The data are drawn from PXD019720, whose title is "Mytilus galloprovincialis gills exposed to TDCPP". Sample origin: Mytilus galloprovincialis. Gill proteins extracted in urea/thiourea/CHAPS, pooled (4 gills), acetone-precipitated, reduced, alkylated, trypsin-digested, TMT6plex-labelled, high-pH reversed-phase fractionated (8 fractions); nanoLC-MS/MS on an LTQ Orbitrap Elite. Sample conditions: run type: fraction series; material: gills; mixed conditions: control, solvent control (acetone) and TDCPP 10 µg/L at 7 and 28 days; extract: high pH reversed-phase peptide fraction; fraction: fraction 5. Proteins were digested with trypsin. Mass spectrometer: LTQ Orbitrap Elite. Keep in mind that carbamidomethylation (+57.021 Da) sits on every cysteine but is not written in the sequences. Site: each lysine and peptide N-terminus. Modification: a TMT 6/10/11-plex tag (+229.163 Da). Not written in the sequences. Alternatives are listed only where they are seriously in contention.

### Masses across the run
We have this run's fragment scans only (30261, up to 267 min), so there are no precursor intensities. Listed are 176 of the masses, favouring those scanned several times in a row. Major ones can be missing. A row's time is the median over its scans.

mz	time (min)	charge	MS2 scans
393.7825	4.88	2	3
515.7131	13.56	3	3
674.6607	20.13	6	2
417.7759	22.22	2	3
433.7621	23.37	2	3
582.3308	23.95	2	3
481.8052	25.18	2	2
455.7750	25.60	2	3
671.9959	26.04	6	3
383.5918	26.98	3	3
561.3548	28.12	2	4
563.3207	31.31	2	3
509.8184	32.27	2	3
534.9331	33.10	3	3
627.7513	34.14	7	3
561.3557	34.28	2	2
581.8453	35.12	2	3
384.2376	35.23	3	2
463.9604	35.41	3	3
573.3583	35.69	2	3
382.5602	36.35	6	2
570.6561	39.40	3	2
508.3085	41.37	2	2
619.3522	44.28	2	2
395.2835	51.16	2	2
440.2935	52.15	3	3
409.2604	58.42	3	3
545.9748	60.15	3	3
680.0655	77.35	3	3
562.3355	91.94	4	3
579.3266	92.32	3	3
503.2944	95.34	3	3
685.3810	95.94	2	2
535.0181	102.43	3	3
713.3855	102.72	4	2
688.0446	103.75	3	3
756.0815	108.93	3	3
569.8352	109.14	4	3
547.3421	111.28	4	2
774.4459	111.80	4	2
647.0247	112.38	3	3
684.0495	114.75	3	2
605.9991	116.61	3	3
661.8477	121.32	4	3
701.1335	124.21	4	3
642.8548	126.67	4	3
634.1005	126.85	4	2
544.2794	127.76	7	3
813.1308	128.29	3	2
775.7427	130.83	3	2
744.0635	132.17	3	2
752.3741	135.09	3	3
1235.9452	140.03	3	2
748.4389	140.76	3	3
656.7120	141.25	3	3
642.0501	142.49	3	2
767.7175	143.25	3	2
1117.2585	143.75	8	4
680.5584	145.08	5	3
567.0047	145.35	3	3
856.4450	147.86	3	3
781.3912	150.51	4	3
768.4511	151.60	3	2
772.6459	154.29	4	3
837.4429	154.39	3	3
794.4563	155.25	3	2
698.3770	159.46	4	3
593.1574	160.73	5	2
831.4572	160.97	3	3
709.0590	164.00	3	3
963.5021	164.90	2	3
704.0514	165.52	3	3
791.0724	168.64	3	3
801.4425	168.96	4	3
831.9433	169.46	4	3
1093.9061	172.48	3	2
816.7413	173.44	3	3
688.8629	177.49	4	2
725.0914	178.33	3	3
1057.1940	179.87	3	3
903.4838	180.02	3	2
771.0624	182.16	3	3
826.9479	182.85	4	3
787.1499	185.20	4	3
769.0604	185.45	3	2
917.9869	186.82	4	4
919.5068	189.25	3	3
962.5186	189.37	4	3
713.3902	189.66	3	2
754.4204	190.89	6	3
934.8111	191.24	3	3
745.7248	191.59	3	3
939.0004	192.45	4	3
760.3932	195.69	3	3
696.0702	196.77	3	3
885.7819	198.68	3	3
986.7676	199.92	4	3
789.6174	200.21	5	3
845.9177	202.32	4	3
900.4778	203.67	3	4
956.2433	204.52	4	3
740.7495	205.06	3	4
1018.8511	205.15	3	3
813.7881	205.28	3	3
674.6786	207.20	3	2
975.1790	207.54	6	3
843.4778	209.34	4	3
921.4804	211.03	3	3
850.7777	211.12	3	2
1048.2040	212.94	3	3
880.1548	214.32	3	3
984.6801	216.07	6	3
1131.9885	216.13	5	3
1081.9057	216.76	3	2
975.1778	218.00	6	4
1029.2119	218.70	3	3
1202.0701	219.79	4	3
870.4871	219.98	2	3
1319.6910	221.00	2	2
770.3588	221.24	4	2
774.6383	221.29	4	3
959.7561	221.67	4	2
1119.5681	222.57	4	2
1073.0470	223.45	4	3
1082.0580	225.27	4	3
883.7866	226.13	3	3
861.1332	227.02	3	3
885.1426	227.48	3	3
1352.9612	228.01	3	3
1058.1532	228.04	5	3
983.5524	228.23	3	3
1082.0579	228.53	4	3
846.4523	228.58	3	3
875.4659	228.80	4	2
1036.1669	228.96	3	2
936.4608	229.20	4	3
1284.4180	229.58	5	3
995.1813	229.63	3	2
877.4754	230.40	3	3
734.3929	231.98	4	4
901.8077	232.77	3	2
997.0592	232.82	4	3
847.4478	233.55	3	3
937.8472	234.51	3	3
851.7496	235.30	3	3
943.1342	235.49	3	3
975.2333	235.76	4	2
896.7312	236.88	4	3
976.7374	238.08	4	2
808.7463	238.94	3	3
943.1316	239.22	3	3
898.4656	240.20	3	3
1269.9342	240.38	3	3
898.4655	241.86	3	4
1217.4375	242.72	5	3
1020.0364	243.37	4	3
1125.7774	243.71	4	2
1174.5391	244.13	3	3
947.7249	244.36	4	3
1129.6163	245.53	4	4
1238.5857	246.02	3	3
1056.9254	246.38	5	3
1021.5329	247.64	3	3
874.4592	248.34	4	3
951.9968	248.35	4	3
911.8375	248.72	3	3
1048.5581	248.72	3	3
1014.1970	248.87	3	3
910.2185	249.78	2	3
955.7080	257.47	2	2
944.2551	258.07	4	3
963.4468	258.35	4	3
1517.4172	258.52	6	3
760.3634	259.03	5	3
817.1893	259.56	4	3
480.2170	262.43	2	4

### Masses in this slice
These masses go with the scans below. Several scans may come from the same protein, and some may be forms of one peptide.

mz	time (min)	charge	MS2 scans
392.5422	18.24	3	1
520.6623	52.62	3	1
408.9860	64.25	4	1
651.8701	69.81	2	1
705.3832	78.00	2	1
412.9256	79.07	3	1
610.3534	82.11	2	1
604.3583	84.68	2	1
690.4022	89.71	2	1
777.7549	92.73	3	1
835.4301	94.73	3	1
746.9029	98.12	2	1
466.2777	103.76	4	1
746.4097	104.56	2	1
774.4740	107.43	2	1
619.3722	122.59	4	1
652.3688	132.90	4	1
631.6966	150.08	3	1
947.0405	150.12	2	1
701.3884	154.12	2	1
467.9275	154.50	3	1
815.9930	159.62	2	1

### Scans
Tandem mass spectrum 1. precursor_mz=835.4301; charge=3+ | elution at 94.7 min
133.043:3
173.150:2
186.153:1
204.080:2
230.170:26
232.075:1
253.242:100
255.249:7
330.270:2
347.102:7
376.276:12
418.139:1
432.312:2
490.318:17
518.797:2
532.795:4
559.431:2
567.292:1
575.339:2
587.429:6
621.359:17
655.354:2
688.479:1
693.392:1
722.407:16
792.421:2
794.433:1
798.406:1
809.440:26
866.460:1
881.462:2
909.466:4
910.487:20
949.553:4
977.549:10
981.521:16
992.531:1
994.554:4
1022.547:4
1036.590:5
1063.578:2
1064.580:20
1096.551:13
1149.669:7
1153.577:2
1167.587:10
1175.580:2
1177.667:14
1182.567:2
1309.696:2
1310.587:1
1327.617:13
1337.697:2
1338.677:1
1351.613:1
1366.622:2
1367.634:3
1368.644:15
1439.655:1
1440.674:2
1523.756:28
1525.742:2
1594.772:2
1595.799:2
Peak assignments:
376.276	y1
490.318	y2
621.359	y3
722.407	y4
809.440	y5
910.487	y6
981.521	y7
1096.551	y8
1167.587	y9
1327.617	y10
587.429	b1
688.479	b2
977.549	b4
1064.580	b5
532.795	b5^2
1177.667	b6
1337.697	b7
1523.756	b9
1310.587	y10-17
559.431	a1
949.553	a4
1036.590	a5
1149.669	a6
1309.696	a7
204.080	internal-CA-28
232.075	internal-CA
347.102	internal-CAD
418.139	internal-CADA
133.043	imm C(cam)
230.170	whole tag
Candidate: KTCESICADATSTMNK 99%
Source protein: Secreted protein (MGAL_10B009658, A0A8B6EPU2)

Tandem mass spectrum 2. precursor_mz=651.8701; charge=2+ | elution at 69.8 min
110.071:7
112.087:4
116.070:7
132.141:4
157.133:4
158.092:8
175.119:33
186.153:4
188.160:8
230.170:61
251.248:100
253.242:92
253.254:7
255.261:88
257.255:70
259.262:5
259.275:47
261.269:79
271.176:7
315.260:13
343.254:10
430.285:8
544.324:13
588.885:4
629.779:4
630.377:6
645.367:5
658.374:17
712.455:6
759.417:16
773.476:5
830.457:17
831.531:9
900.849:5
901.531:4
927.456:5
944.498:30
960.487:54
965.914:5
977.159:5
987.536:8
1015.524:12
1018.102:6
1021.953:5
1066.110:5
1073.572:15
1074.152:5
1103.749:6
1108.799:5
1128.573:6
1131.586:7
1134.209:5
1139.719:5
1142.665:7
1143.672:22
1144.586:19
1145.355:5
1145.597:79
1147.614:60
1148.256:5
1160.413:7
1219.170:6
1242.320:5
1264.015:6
Peak assignments:
175.119	y1
645.367	y6
960.487	y9
343.254	b1
430.285	b2
544.324	b3
658.374	b4
759.417	b5
830.457	b6
944.498	b7
158.092	y1-17
271.176	y2-17
315.260	a1
630.377	a4
112.087	imm R-17
230.170	whole tag
Candidate: LSNNTANALR 99%
Source protein: Uncharacterized protein (MGAL_10B020840, A0A8B6FGP2)

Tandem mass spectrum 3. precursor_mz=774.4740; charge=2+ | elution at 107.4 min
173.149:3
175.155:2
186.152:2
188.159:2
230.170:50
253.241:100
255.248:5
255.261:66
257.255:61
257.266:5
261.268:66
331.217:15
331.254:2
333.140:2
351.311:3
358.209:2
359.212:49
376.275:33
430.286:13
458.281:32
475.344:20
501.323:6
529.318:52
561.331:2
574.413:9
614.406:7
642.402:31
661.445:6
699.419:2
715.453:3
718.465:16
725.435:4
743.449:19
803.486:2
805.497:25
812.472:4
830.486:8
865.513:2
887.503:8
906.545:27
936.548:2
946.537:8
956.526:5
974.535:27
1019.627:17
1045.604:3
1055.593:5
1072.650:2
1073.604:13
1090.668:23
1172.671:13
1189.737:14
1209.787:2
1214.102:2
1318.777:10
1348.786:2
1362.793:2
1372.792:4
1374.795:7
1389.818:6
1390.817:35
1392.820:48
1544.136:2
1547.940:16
Peak assignments:
376.275	y1
475.344	y2
574.413	y3
661.445	y4
718.465	y5
805.497	y6
906.545	y7
1019.627	y8
1090.668	y9
1189.737	y10
359.212	b1
458.281	b2
529.318	b3
642.402	b4
743.449	b5
830.486	b6
887.503	b7
974.535	b8
1073.604	b9
1172.671	b10
1072.650	y9-18
725.435	b5-18
812.472	b6-18
956.526	b8-18
1055.593	b9-18
331.217	a1
430.286	a2
501.323	a3
614.406	a4
715.453	a5
946.537	a8
1045.604	a9
1547.940	prec
333.140	internal-TSGS
230.170	whole tag
Candidate: EVALTSGSVVK 99%
Source protein: Putative C1q domain containing protein MgC1q8 (MgC1q8, F0V445)

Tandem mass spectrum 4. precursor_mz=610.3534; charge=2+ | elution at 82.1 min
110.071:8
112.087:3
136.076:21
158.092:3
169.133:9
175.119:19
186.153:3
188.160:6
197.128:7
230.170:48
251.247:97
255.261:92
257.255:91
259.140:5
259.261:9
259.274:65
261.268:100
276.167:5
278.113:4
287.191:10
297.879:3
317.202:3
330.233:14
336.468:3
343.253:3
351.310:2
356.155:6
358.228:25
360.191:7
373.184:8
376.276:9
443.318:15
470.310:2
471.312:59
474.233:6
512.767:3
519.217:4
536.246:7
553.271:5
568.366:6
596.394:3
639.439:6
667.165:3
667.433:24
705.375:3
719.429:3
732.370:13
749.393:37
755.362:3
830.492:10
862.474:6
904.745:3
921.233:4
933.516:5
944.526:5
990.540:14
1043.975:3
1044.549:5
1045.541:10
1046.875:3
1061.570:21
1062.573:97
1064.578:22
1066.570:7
Peak assignments:
175.119	y1
276.167	y2
553.271	y4
749.393	y6
862.474	y7
933.516	y8
287.191	b1
358.228	b2
471.312	b3
568.366	b4
667.433	b5
830.492	b6
158.092	y1-17
259.140	y2-17
373.184	y3-17
536.246	y4-17
732.370	y6-17
330.233	a2
443.318	a3
639.439	a5
360.191	internal-PVY
474.233	internal-PVYN
112.087	imm R-17
136.076	imm Y
230.170	whole tag
Candidate: GAIPVYNTR 99%
Source protein: Band 7 domain-containing protein (MGAL_10B075860, A0A8B6FG62)

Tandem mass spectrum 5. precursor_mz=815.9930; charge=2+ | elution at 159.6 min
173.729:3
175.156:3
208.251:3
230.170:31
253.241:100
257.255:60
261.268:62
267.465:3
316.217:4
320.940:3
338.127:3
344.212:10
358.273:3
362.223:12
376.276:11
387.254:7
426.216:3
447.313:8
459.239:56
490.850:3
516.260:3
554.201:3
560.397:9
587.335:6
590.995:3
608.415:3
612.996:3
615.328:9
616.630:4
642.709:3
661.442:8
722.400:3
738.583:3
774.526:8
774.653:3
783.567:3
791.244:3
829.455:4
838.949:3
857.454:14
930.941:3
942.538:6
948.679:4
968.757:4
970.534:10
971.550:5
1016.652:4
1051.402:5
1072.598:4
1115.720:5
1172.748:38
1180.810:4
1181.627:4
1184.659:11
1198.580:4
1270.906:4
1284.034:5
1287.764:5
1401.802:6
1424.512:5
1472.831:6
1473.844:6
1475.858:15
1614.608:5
Peak assignments:
376.276	y1
447.313	y2
560.397	y3
661.442	y4
774.526	y5
1016.652	y7
1115.720	y8
1172.748	y9
1287.764	y10
344.212	b1
459.239	b2
516.260	b3
615.328	b4
857.454	b6
970.534	b7
1184.659	b9
316.217	a1
587.335	a4
829.455	a6
942.538	a7
230.170	whole tag
Candidate: NN[Deamidated]GVLELTLAK 99%
Source protein: Putative C1q domain containing protein MgC1q8 (MgC1q8, F0V445)

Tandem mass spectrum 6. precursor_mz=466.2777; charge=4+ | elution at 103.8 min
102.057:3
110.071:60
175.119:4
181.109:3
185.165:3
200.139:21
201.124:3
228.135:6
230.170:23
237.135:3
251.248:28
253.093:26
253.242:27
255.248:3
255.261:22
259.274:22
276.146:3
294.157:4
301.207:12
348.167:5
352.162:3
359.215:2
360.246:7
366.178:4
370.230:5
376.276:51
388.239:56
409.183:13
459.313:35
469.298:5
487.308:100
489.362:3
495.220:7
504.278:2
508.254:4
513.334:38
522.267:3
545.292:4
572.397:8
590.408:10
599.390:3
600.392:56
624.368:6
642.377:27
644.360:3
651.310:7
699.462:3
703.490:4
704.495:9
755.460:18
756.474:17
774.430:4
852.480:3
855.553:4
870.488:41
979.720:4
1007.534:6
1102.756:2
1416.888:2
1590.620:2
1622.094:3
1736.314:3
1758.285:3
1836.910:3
Peak assignments:
376.276	y1
513.334	y2
642.377	y3
755.460	y4
870.488	y5
504.278	y6^2
301.207	b1
388.239	b2
487.308	b3
600.392	b4
699.462	b5
855.553	b7
624.368	y3-18
852.480	y5-18
370.230	b2-18
469.298	b3-18
360.246	a2
459.313	a3
572.397	a4
237.135	internal-VH
253.093	internal-HD
294.157	internal-GVH
352.162	internal-VHD
366.178	internal-HDL
409.183	internal-GVHD
495.220	internal-HDLE
110.071	imm H
230.170	whole tag
Candidate: ASVLVGVHDLEHK 99%
Source protein: CXXC motif containing zinc binding protein (MGAL_10B044146, A0A8B6HPX6)

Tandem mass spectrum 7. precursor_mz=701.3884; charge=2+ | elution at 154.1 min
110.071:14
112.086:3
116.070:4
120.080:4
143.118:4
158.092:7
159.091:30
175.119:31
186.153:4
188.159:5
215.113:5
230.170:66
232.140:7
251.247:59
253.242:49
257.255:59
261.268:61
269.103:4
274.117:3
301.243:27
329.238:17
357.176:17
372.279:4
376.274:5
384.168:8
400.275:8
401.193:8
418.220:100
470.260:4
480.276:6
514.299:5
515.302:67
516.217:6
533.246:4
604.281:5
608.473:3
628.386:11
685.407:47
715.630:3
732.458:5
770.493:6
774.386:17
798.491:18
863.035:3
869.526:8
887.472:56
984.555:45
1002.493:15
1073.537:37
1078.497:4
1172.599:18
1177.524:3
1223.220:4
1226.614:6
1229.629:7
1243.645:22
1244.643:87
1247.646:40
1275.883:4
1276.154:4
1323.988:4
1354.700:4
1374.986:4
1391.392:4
Peak assignments:
175.119	y1
232.140	y2
418.220	y3
533.246	y4
604.281	y5
774.386	y7
887.472	y8
1002.493	y9
1073.537	y10
329.238	b1
400.275	b2
515.302	b3
628.386	b4
685.407	b5
798.491	b6
869.526	b7
984.555	b8
158.092	y1-17
215.113	y2-17
401.193	y3-17
516.217	y4-17
301.243	a1
372.279	a2
770.493	a6
357.176	internal-ADIG
112.086	imm R-17
159.091	imm W
230.170	whole tag
Candidate: VADIGLADWGR 99%
Source protein: Adenosylhomocysteinase (MGAL_10B091492, A0A8B6DSL8)

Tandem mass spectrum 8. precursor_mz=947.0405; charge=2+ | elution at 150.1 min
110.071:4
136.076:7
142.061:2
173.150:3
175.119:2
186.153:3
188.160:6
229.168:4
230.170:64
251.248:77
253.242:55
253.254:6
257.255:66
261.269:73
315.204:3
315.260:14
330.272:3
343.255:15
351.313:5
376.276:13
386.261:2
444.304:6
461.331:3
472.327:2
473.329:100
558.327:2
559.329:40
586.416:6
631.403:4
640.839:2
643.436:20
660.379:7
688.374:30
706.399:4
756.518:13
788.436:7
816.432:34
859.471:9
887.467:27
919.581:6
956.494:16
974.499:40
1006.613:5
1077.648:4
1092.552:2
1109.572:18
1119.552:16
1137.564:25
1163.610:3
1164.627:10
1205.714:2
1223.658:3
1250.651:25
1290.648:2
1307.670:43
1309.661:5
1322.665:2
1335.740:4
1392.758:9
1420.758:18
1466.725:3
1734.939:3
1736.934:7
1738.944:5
Peak assignments:
376.276	y1
473.329	y2
586.416	y3
643.436	y4
756.518	y5
919.581	y6
1006.613	y7
1077.648	y8
1205.714	y9
343.255	b1
444.304	b2
559.329	b3
688.374	b4
816.432	b5
887.467	b6
974.499	b7
1137.564	b8
1250.651	b9
1307.670	b10
1420.758	b11
956.494	b7-18
1119.552	b8-18
1290.648	b10-17
315.260	a1
660.379	a4
788.436	a5
859.471	a6
1109.572	a8
1392.758	a11
136.076	imm Y
230.170	whole tag
Candidate: LTDEQASYLGLPK 99%
Source protein: Adenosylhomocysteinase (MGAL_10B091492, A0A8B6DSL8)

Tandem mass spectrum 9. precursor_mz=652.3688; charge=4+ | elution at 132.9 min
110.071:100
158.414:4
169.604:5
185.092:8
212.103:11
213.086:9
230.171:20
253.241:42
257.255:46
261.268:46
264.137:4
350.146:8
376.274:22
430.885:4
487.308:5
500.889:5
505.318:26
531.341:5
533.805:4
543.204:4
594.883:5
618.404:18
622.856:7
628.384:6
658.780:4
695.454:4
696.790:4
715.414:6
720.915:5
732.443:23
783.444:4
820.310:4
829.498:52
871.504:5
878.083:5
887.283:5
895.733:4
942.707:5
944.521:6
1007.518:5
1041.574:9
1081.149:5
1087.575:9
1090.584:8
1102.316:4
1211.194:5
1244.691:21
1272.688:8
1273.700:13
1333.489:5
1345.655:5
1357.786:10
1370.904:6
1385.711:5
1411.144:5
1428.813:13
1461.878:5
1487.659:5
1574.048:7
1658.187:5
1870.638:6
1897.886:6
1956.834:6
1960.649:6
Peak assignments:
376.274	y1
505.318	y2
618.404	y3
732.443	y4
829.498	y5
944.521	y6
1041.574	y7
1244.691	b6
622.856	b6^2
1357.786	b7
1428.813	b8
783.444	b9^2
487.308	y2-18
715.414	y4-17
185.092	internal-PD-28
212.103	internal-PN
213.086	internal-PD
350.146	internal-HPD
110.071	imm H
230.171	whole tag
Candidate: WKELNDLAHPDPNLEK 99%
Source protein: Uncharacterized protein (MGAL_10B020840, A0A8B6FGP2)

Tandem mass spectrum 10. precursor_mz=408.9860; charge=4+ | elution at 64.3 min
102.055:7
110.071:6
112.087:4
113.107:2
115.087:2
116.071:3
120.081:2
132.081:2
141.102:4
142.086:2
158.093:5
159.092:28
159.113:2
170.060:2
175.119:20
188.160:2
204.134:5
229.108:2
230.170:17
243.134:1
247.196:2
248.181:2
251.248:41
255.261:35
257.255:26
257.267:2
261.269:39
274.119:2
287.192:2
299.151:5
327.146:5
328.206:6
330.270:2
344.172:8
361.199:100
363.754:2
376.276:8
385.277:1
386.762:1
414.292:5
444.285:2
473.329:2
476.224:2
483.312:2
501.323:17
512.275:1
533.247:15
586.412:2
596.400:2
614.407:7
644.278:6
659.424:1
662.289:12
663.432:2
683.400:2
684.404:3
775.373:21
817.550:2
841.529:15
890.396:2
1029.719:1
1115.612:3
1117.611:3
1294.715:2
Peak assignments:
175.119	y1
361.199	y2
476.224	y3
533.247	y4
662.289	y5
775.373	y6
890.396	y7
158.093	y1-17
344.172	y2-17
644.278	y5-18
363.754	b2-17^2
841.529	b3-17
243.134	internal-LE
102.055	imm E
112.087	imm R-17
159.092	imm W
230.170	whole tag
Candidate: RKDLEGDWR 99%
Source protein: CCDC81 HU domain-containing protein (MGAL_10B040399, A0A8B6F1W6)

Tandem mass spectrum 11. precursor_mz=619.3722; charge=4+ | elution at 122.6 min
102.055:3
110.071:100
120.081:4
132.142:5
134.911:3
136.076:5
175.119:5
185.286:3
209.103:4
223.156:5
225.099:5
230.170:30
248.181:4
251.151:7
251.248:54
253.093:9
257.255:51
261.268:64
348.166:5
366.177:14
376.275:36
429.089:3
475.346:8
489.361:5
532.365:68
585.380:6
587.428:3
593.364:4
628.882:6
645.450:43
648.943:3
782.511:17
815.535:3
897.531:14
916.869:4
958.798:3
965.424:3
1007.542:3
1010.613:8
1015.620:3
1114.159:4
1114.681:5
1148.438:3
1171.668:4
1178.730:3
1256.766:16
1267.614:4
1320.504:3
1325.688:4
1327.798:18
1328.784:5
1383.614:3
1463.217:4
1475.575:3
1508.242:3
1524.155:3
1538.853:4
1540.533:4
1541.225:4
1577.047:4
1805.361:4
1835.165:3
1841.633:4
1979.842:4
Peak assignments:
376.275	y1
475.346	y2
532.365	y3
645.450	y4
782.511	y5
897.531	y6
1010.613	y7
587.428	b1
815.535	b3
1015.620	b5
1114.681	b6
593.364	b7^2
1256.766	b8
628.882	b8^2
1327.798	b9
209.103	internal-AH
223.156	internal-HL-28
225.099	internal-DH-28
251.151	internal-HL
253.093	internal-DH
366.177	internal-HLD
102.055	imm E
110.071	imm H
230.170	whole tag
Candidate: KLDEAVAAAHLDHLGVK 99%
Source protein: Adenosylhomocysteinase (MGAL_10B091492, A0A8B6DSL8)

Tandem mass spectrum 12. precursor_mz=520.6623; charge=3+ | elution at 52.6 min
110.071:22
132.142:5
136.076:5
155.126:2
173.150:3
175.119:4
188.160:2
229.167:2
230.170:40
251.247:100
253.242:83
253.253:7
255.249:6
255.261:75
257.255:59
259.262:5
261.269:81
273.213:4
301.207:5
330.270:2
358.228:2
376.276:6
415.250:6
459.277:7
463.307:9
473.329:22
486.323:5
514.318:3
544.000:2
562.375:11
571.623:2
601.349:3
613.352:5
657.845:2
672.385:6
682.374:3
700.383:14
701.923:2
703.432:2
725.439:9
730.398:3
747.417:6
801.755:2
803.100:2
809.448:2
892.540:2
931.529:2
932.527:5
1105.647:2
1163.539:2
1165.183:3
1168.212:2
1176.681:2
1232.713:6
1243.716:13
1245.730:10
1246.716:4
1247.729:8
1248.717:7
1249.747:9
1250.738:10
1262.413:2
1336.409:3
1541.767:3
Peak assignments:
376.276	y1
473.329	y2
301.207	b1
415.250	b2
514.318	b3
601.349	b4
730.398	b5
273.213	a1
486.323	a3
230.170	whole tag
Candidate: ANVSEKPK 90%
Source protein: Uncharacterized protein (MGAL_10B020840, A0A8B6FGP2)
Probable second peptide in the scan: GATPGSHYVSK, charge 3, m/z 521.30; its peaks: b2 358.228, b3 459.277, y2 463.307, y3 562.375, b5 613.352, b6 700.383, y4 725.439

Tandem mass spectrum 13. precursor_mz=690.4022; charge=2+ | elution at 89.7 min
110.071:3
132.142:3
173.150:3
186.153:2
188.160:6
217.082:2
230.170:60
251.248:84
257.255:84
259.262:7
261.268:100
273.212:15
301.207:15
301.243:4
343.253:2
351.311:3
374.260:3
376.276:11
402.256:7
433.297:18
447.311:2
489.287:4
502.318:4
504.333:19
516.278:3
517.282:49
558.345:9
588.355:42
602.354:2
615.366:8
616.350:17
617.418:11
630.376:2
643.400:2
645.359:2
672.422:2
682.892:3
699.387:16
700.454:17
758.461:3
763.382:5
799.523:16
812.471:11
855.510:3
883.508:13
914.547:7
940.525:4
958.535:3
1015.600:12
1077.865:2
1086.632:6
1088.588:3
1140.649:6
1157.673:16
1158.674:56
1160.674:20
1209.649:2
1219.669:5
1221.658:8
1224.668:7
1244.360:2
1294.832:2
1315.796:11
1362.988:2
Peak assignments:
376.276	y1
433.297	y2
504.333	y3
617.418	y4
301.207	b1
402.256	b2
517.282	b3
616.350	b4
763.382	b5
700.454	y5-64
799.523	y6-64
914.547	y7-64
1015.600	y8-64
699.387	b5-64
812.471	b6-64
883.508	b7-64
940.525	b8-64
273.212	a1
374.260	a2
489.287	a3
588.355	a4
230.170	whole tag
Candidate: ATDVM[Oxidation]LAGK 99%
Source protein: Adenosylhomocysteinase (MGAL_10B091492, A0A8B6DSL8)

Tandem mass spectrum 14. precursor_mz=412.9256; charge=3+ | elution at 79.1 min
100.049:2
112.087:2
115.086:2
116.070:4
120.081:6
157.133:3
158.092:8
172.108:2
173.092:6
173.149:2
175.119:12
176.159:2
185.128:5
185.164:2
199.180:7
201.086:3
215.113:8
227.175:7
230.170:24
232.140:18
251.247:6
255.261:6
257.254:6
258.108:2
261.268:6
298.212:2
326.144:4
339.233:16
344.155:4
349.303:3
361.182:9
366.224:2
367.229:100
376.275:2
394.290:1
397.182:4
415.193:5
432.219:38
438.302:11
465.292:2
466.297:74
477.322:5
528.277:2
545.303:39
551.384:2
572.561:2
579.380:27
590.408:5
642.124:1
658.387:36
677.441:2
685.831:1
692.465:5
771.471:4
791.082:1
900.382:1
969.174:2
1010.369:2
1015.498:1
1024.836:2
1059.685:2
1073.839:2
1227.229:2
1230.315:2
Peak assignments:
175.119	y1
232.140	y2
361.182	y3
432.219	y4
545.303	y5
658.387	y6
771.471	y7
367.229	b1
466.297	b2
579.380	b3
692.465	b4
158.092	y1-17
215.113	y2-17
344.155	y3-17
415.193	y4-17
528.277	y5-17
339.233	a1
438.302	a2
551.384	a3
157.133	internal-LA-28
173.092	internal-AE-28
185.128	internal-LA
199.180	internal-IL-28
201.086	internal-AE
227.175	internal-IL
258.108	internal-AEG
298.212	internal-LLA
112.087	imm R-17
230.170	whole tag
Candidate: HVILLAEGR 99%
Source protein: Adenosylhomocysteinase (MGAL_10B091492, A0A8B6DSL8)

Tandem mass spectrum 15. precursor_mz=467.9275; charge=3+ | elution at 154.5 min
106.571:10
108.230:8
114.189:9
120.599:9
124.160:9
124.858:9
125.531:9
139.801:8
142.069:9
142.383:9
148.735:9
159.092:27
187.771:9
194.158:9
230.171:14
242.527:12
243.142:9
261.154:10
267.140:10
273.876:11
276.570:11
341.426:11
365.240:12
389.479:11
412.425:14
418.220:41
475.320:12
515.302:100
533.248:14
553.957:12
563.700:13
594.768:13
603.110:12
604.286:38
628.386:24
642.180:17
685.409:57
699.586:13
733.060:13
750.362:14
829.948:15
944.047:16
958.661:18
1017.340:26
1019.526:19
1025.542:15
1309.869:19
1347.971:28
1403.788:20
Same neutral mass as scan 7, in a different charge state and at about the same time. The peaks in common include that scan's b3, b4, b5, y3, y4 and y5.
Peak assignments:
418.220	y3
533.248	y4
604.286	y5
515.302	b3
628.386	b4
685.409	b5
159.092	imm W
230.171	whole tag
Candidate: VADIGLADWGR 99%
Source protein: Adenosylhomocysteinase (MGAL_10B091492, A0A8B6DSL8)

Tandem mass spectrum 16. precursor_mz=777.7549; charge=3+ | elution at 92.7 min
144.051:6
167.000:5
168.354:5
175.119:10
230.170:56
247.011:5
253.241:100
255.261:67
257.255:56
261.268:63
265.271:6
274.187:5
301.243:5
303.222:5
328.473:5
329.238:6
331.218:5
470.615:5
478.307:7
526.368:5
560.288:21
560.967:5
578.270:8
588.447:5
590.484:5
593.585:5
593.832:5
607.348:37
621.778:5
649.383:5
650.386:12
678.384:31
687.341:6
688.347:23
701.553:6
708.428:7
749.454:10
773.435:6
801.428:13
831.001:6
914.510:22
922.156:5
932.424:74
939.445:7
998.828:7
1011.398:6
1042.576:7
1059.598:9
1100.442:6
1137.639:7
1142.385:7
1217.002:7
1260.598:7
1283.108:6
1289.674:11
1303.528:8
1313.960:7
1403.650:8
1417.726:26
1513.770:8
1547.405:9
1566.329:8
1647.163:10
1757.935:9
Peak assignments:
175.119	y1
578.270	y5
932.424	y8
1289.674	y9
1417.726	y10
331.218	b1
560.288	b3
688.347	b4
801.428	b5
914.510	b6
1042.576	b7
303.222	a1
773.435	a5
230.170	whole tag
Candidate: TNDQLLQKPQESQMGR 99%
Source protein: Uncharacterized protein (MGAL_10B020840, A0A8B6FGP2)

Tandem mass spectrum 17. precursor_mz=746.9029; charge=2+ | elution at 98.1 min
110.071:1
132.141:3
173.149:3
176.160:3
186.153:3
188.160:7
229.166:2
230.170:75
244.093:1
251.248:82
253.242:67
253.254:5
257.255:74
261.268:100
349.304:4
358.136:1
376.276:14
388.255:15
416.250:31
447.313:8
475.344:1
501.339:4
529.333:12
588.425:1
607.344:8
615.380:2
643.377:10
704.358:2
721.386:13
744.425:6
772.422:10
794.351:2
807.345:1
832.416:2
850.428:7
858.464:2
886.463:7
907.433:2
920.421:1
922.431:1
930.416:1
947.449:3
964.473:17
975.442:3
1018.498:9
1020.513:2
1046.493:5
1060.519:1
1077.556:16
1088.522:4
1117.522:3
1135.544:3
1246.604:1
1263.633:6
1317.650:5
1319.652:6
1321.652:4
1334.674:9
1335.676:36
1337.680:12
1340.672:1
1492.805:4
Peak assignments:
376.276	y1
447.313	y2
607.344	y3
721.386	y4
850.428	y5
964.473	y6
1077.556	y7
416.250	b1
529.333	b2
643.377	b3
772.422	b4
886.463	b5
1046.493	b6
1117.522	b7
704.358	y4-17
832.416	y5-18
947.449	y6-17
388.255	a1
501.339	a2
615.380	a3
744.425	a4
858.464	a5
1018.498	a6
1492.805	prec
358.136	internal-NEN
230.170	whole tag
Candidate: WINENCAK 99%
Source protein: Adenosylhomocysteinase (MGAL_10B091492, A0A8B6DSL8)

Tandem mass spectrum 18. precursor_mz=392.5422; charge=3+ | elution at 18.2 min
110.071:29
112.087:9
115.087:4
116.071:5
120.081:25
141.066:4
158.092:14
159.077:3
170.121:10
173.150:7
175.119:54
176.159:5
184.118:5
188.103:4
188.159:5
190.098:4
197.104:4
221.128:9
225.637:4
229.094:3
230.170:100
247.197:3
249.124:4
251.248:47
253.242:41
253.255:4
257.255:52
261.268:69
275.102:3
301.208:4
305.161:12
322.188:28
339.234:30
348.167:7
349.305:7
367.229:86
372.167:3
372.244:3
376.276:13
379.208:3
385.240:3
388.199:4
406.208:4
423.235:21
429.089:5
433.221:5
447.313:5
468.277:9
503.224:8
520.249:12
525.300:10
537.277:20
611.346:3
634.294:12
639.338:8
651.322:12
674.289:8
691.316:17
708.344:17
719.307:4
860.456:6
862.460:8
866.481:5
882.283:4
Peak assignments:
175.119	y1
322.188	y2
423.235	y3
537.277	y4
651.322	y5
708.344	y6
367.229	b1
184.118	b1^2
468.277	b2
525.300	b3
639.338	b4
158.092	y1-17
305.161	y2-17
406.208	y3-17
520.249	y4-17
634.294	y5-17
691.316	y6-17
225.637	b2-18^2
339.234	a1
611.346	a4
141.066	internal-TG-18
159.077	internal-TG
221.128	internal-TF-28
229.094	internal-NN
249.124	internal-TF
110.071	imm H
112.087	imm R-17
120.081	imm F
230.170	whole tag
Candidate: HTGNNTFR 99%
Source protein: Enabled (MGAL_10B029525, A0A8B6FUH7)

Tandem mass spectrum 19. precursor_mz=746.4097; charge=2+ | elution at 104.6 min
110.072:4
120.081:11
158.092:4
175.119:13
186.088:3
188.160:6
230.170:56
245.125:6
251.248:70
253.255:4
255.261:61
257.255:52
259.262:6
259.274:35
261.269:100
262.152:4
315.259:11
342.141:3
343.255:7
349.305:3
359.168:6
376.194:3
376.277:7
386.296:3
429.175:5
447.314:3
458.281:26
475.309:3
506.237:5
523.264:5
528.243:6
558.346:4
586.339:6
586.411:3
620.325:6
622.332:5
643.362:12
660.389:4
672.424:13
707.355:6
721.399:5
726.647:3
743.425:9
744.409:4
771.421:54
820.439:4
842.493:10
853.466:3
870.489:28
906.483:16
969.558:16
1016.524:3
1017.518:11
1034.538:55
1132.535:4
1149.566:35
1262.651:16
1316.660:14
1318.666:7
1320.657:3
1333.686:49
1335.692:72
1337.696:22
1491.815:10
Peak assignments:
175.119	y1
262.152	y2
376.194	y3
523.264	y4
622.332	y5
721.399	y6
906.483	y8
1034.538	y9
1149.566	y10
343.255	b1
458.281	b2
586.339	b3
643.362	b4
771.421	b5
870.489	b6
969.558	b7
158.092	y1-17
245.125	y2-17
359.168	y3-17
506.237	y4-17
1016.524	y9-18
1017.518	y9-17
1132.535	y10-17
853.466	b6-17
315.259	a1
558.346	a3
743.425	a5
842.493	a6
1491.815	prec
429.175	internal-DQGQ
120.081	imm F
230.170	whole tag
Candidate: IDQGQVVFNSR 99%
Source protein: Galectin 1 (A0A0C5Q4E5)
Probable second peptide in the scan: QFDSIPQAK, charge 2, m/z 746.43; its peaks: y1 376.277, y2 447.314, b3 620.325, y4 672.424, b4 707.355, b5 820.439

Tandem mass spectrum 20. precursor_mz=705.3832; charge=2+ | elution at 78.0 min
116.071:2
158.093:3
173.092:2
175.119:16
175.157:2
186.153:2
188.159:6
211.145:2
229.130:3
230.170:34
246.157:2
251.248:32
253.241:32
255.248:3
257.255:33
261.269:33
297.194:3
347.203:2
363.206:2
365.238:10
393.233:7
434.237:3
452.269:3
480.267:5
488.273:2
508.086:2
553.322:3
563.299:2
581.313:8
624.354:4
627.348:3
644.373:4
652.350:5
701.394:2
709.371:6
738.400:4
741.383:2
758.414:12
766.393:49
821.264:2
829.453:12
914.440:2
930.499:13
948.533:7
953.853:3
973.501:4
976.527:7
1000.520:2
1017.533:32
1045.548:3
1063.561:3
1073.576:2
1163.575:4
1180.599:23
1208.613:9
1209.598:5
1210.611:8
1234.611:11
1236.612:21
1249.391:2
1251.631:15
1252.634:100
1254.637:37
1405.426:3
Peak assignments:
175.119	y1
246.157	y2
347.203	y3
434.237	y4
644.373	y6
701.394	y7
758.414	y8
829.453	y9
930.499	y10
1017.533	y11
393.233	b1
480.267	b2
581.313	b3
652.350	b4
709.371	b5
766.393	b6
976.527	b8
1063.561	b9
158.093	y1-17
229.130	y2-17
627.348	y6-17
741.383	y8-17
563.299	b3-18
1045.548	b9-18
365.238	a1
452.269	a2
553.322	a3
624.354	a4
738.400	a6
948.533	a8
230.170	whole tag
Candidate: YSTAGGPLSTAR 99%
Source protein: Secreted protein (MGAL_10B009658, A0A8B6EPU2)

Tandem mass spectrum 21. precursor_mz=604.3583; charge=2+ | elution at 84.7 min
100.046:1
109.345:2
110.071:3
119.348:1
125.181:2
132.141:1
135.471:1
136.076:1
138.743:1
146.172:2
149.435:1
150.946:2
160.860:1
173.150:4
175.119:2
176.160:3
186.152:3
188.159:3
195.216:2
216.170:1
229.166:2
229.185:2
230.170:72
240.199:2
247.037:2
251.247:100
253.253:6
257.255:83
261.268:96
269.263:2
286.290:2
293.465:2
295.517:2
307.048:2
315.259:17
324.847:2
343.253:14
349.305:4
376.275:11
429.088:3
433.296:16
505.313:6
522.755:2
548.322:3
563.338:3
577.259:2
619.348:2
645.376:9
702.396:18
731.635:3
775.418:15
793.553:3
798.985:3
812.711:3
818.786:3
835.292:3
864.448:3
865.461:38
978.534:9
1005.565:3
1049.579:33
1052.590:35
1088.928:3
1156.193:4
Peak assignments:
376.275	y1
433.296	y2
548.322	y3
645.376	y4
702.396	y5
865.461	y6
343.253	b1
563.338	b3
775.418	b5
315.259	a1
136.076	imm Y
230.170	whole tag
Candidate: IYGPDGK 99%
Source protein: p24 family protein beta-1 (MGAL_10B033489, A0A8B6CIC8)

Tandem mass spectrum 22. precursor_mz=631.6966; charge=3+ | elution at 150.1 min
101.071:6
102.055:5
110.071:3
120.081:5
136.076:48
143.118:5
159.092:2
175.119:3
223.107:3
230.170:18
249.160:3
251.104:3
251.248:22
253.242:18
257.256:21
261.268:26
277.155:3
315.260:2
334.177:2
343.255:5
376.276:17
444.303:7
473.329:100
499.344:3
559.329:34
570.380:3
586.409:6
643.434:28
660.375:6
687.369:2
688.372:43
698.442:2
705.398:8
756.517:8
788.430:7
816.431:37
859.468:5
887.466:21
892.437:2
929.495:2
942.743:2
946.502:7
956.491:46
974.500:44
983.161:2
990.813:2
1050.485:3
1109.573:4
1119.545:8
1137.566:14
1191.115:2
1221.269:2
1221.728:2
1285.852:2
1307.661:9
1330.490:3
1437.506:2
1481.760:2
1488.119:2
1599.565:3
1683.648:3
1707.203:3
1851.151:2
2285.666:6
Same neutral mass as scan 8, at another charge and at about the same time. Shared peaks include that scan's b7, b8, b10, y1, y2, y3, y4 and y5.
Peak assignments:
376.276	y1
473.329	y2
586.409	y3
643.434	y4
756.517	y5
343.255	b1
444.303	b2
559.329	b3
688.372	b4
816.431	b5
887.466	b6
974.500	b7
1137.566	b8
1307.661	b10
956.491	b7-18
1119.545	b8-18
315.260	a1
660.375	a4
788.430	a5
859.468	a6
946.502	a7
1109.573	a8
223.107	internal-SY-28
249.160	internal-YL-28
251.104	internal-SY
277.155	internal-YL
334.177	internal-YLG
101.071	imm Q
102.055	imm E
136.076	imm Y
230.170	whole tag
Candidate: LTDEQASYLGLPK 99%
Source protein: Adenosylhomocysteinase (MGAL_10B091492, A0A8B6DSL8)

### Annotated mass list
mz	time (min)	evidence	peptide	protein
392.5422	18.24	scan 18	HTGNNTFR	Enabled (A0A8B6FUH7)
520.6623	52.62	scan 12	ANVSEKPK	Uncharacterized protein (A0A8B6FGP2)
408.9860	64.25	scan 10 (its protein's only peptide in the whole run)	RKDLEGDWR	CCDC81 HU domain-containing protein (A0A8B6F1W6) (rests on one peptide)
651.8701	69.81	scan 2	LSNNTANALR	Uncharacterized protein (A0A8B6FGP2)
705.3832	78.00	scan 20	YSTAGGPLSTAR	Secreted protein (A0A8B6EPU2)
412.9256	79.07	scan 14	HVILLAEGR	Adenosylhomocysteinase (A0A8B6DSL8)
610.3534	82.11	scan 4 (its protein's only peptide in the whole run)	GAIPVYNTR	Band 7 domain-containing protein (A0A8B6FG62) (rests on one peptide)
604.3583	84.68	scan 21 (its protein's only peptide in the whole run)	IYGPDGK	p24 family protein beta-1 (A0A8B6CIC8) (rests on one peptide)
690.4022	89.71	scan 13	ATDVM[Oxidation]LAGK	Adenosylhomocysteinase (A0A8B6DSL8)
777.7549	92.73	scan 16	TNDQLLQKPQESQMGR	Uncharacterized protein (A0A8B6FGP2)
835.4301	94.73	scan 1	KTCESICADATSTMNK	Secreted protein (A0A8B6EPU2)
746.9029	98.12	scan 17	WINENCAK	Adenosylhomocysteinase (A0A8B6DSL8)
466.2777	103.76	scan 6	ASVLVGVHDLEHK	CXXC motif containing zinc binding protein (A0A8B6HPX6)
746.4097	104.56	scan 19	IDQGQVVFNSR	Galectin 1 (A0A0C5Q4E5)
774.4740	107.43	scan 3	EVALTSGSVVK	MgC1q8
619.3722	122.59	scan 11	KLDEAVAAAHLDHLGVK	Adenosylhomocysteinase (A0A8B6DSL8)
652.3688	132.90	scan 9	WKELNDLAHPDPNLEK	Uncharacterized protein (A0A8B6FGP2)
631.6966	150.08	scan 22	LTDEQASYLGLPK	Adenosylhomocysteinase (A0A8B6DSL8)
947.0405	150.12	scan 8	LTDEQASYLGLPK	Adenosylhomocysteinase (A0A8B6DSL8)
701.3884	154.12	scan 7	VADIGLADWGR	Adenosylhomocysteinase (A0A8B6DSL8)
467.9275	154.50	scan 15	VADIGLADWGR	Adenosylhomocysteinase (A0A8B6DSL8)
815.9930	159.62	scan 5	NN[Deamidated]GVLELTLAK	MgC1q8

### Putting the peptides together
- Scans 1 and 20: 2 peptides of Secreted protein (MGAL_10B009658, A0A8B6EPU2). These scans cover residues 55-82 of its 128 residues.
- Scans 2, 9, 12 and 16: 4 peptides of Uncharacterized protein (MGAL_10B020840, A0A8B6FGP2). These scans cover residues 62-77, 201-210, 333-348 and 420-427 of its 820 residues.
- Scans 3 and 5: 2 peptides of Putative C1q domain containing protein MgC1q8 (MgC1q8, F0V445). These scans cover residues 84-94 and 133-143 of its 199 residues.
- Scans 7, 8, 11, 13, 14, 15, 17 and 22: 6 peptides of Adenosylhomocysteinase (MGAL_10B091492, A0A8B6DSL8). These scans cover residues 9-19, 207-215, 311-318, 336-344, 390-406 and 410-422 of its 433 residues.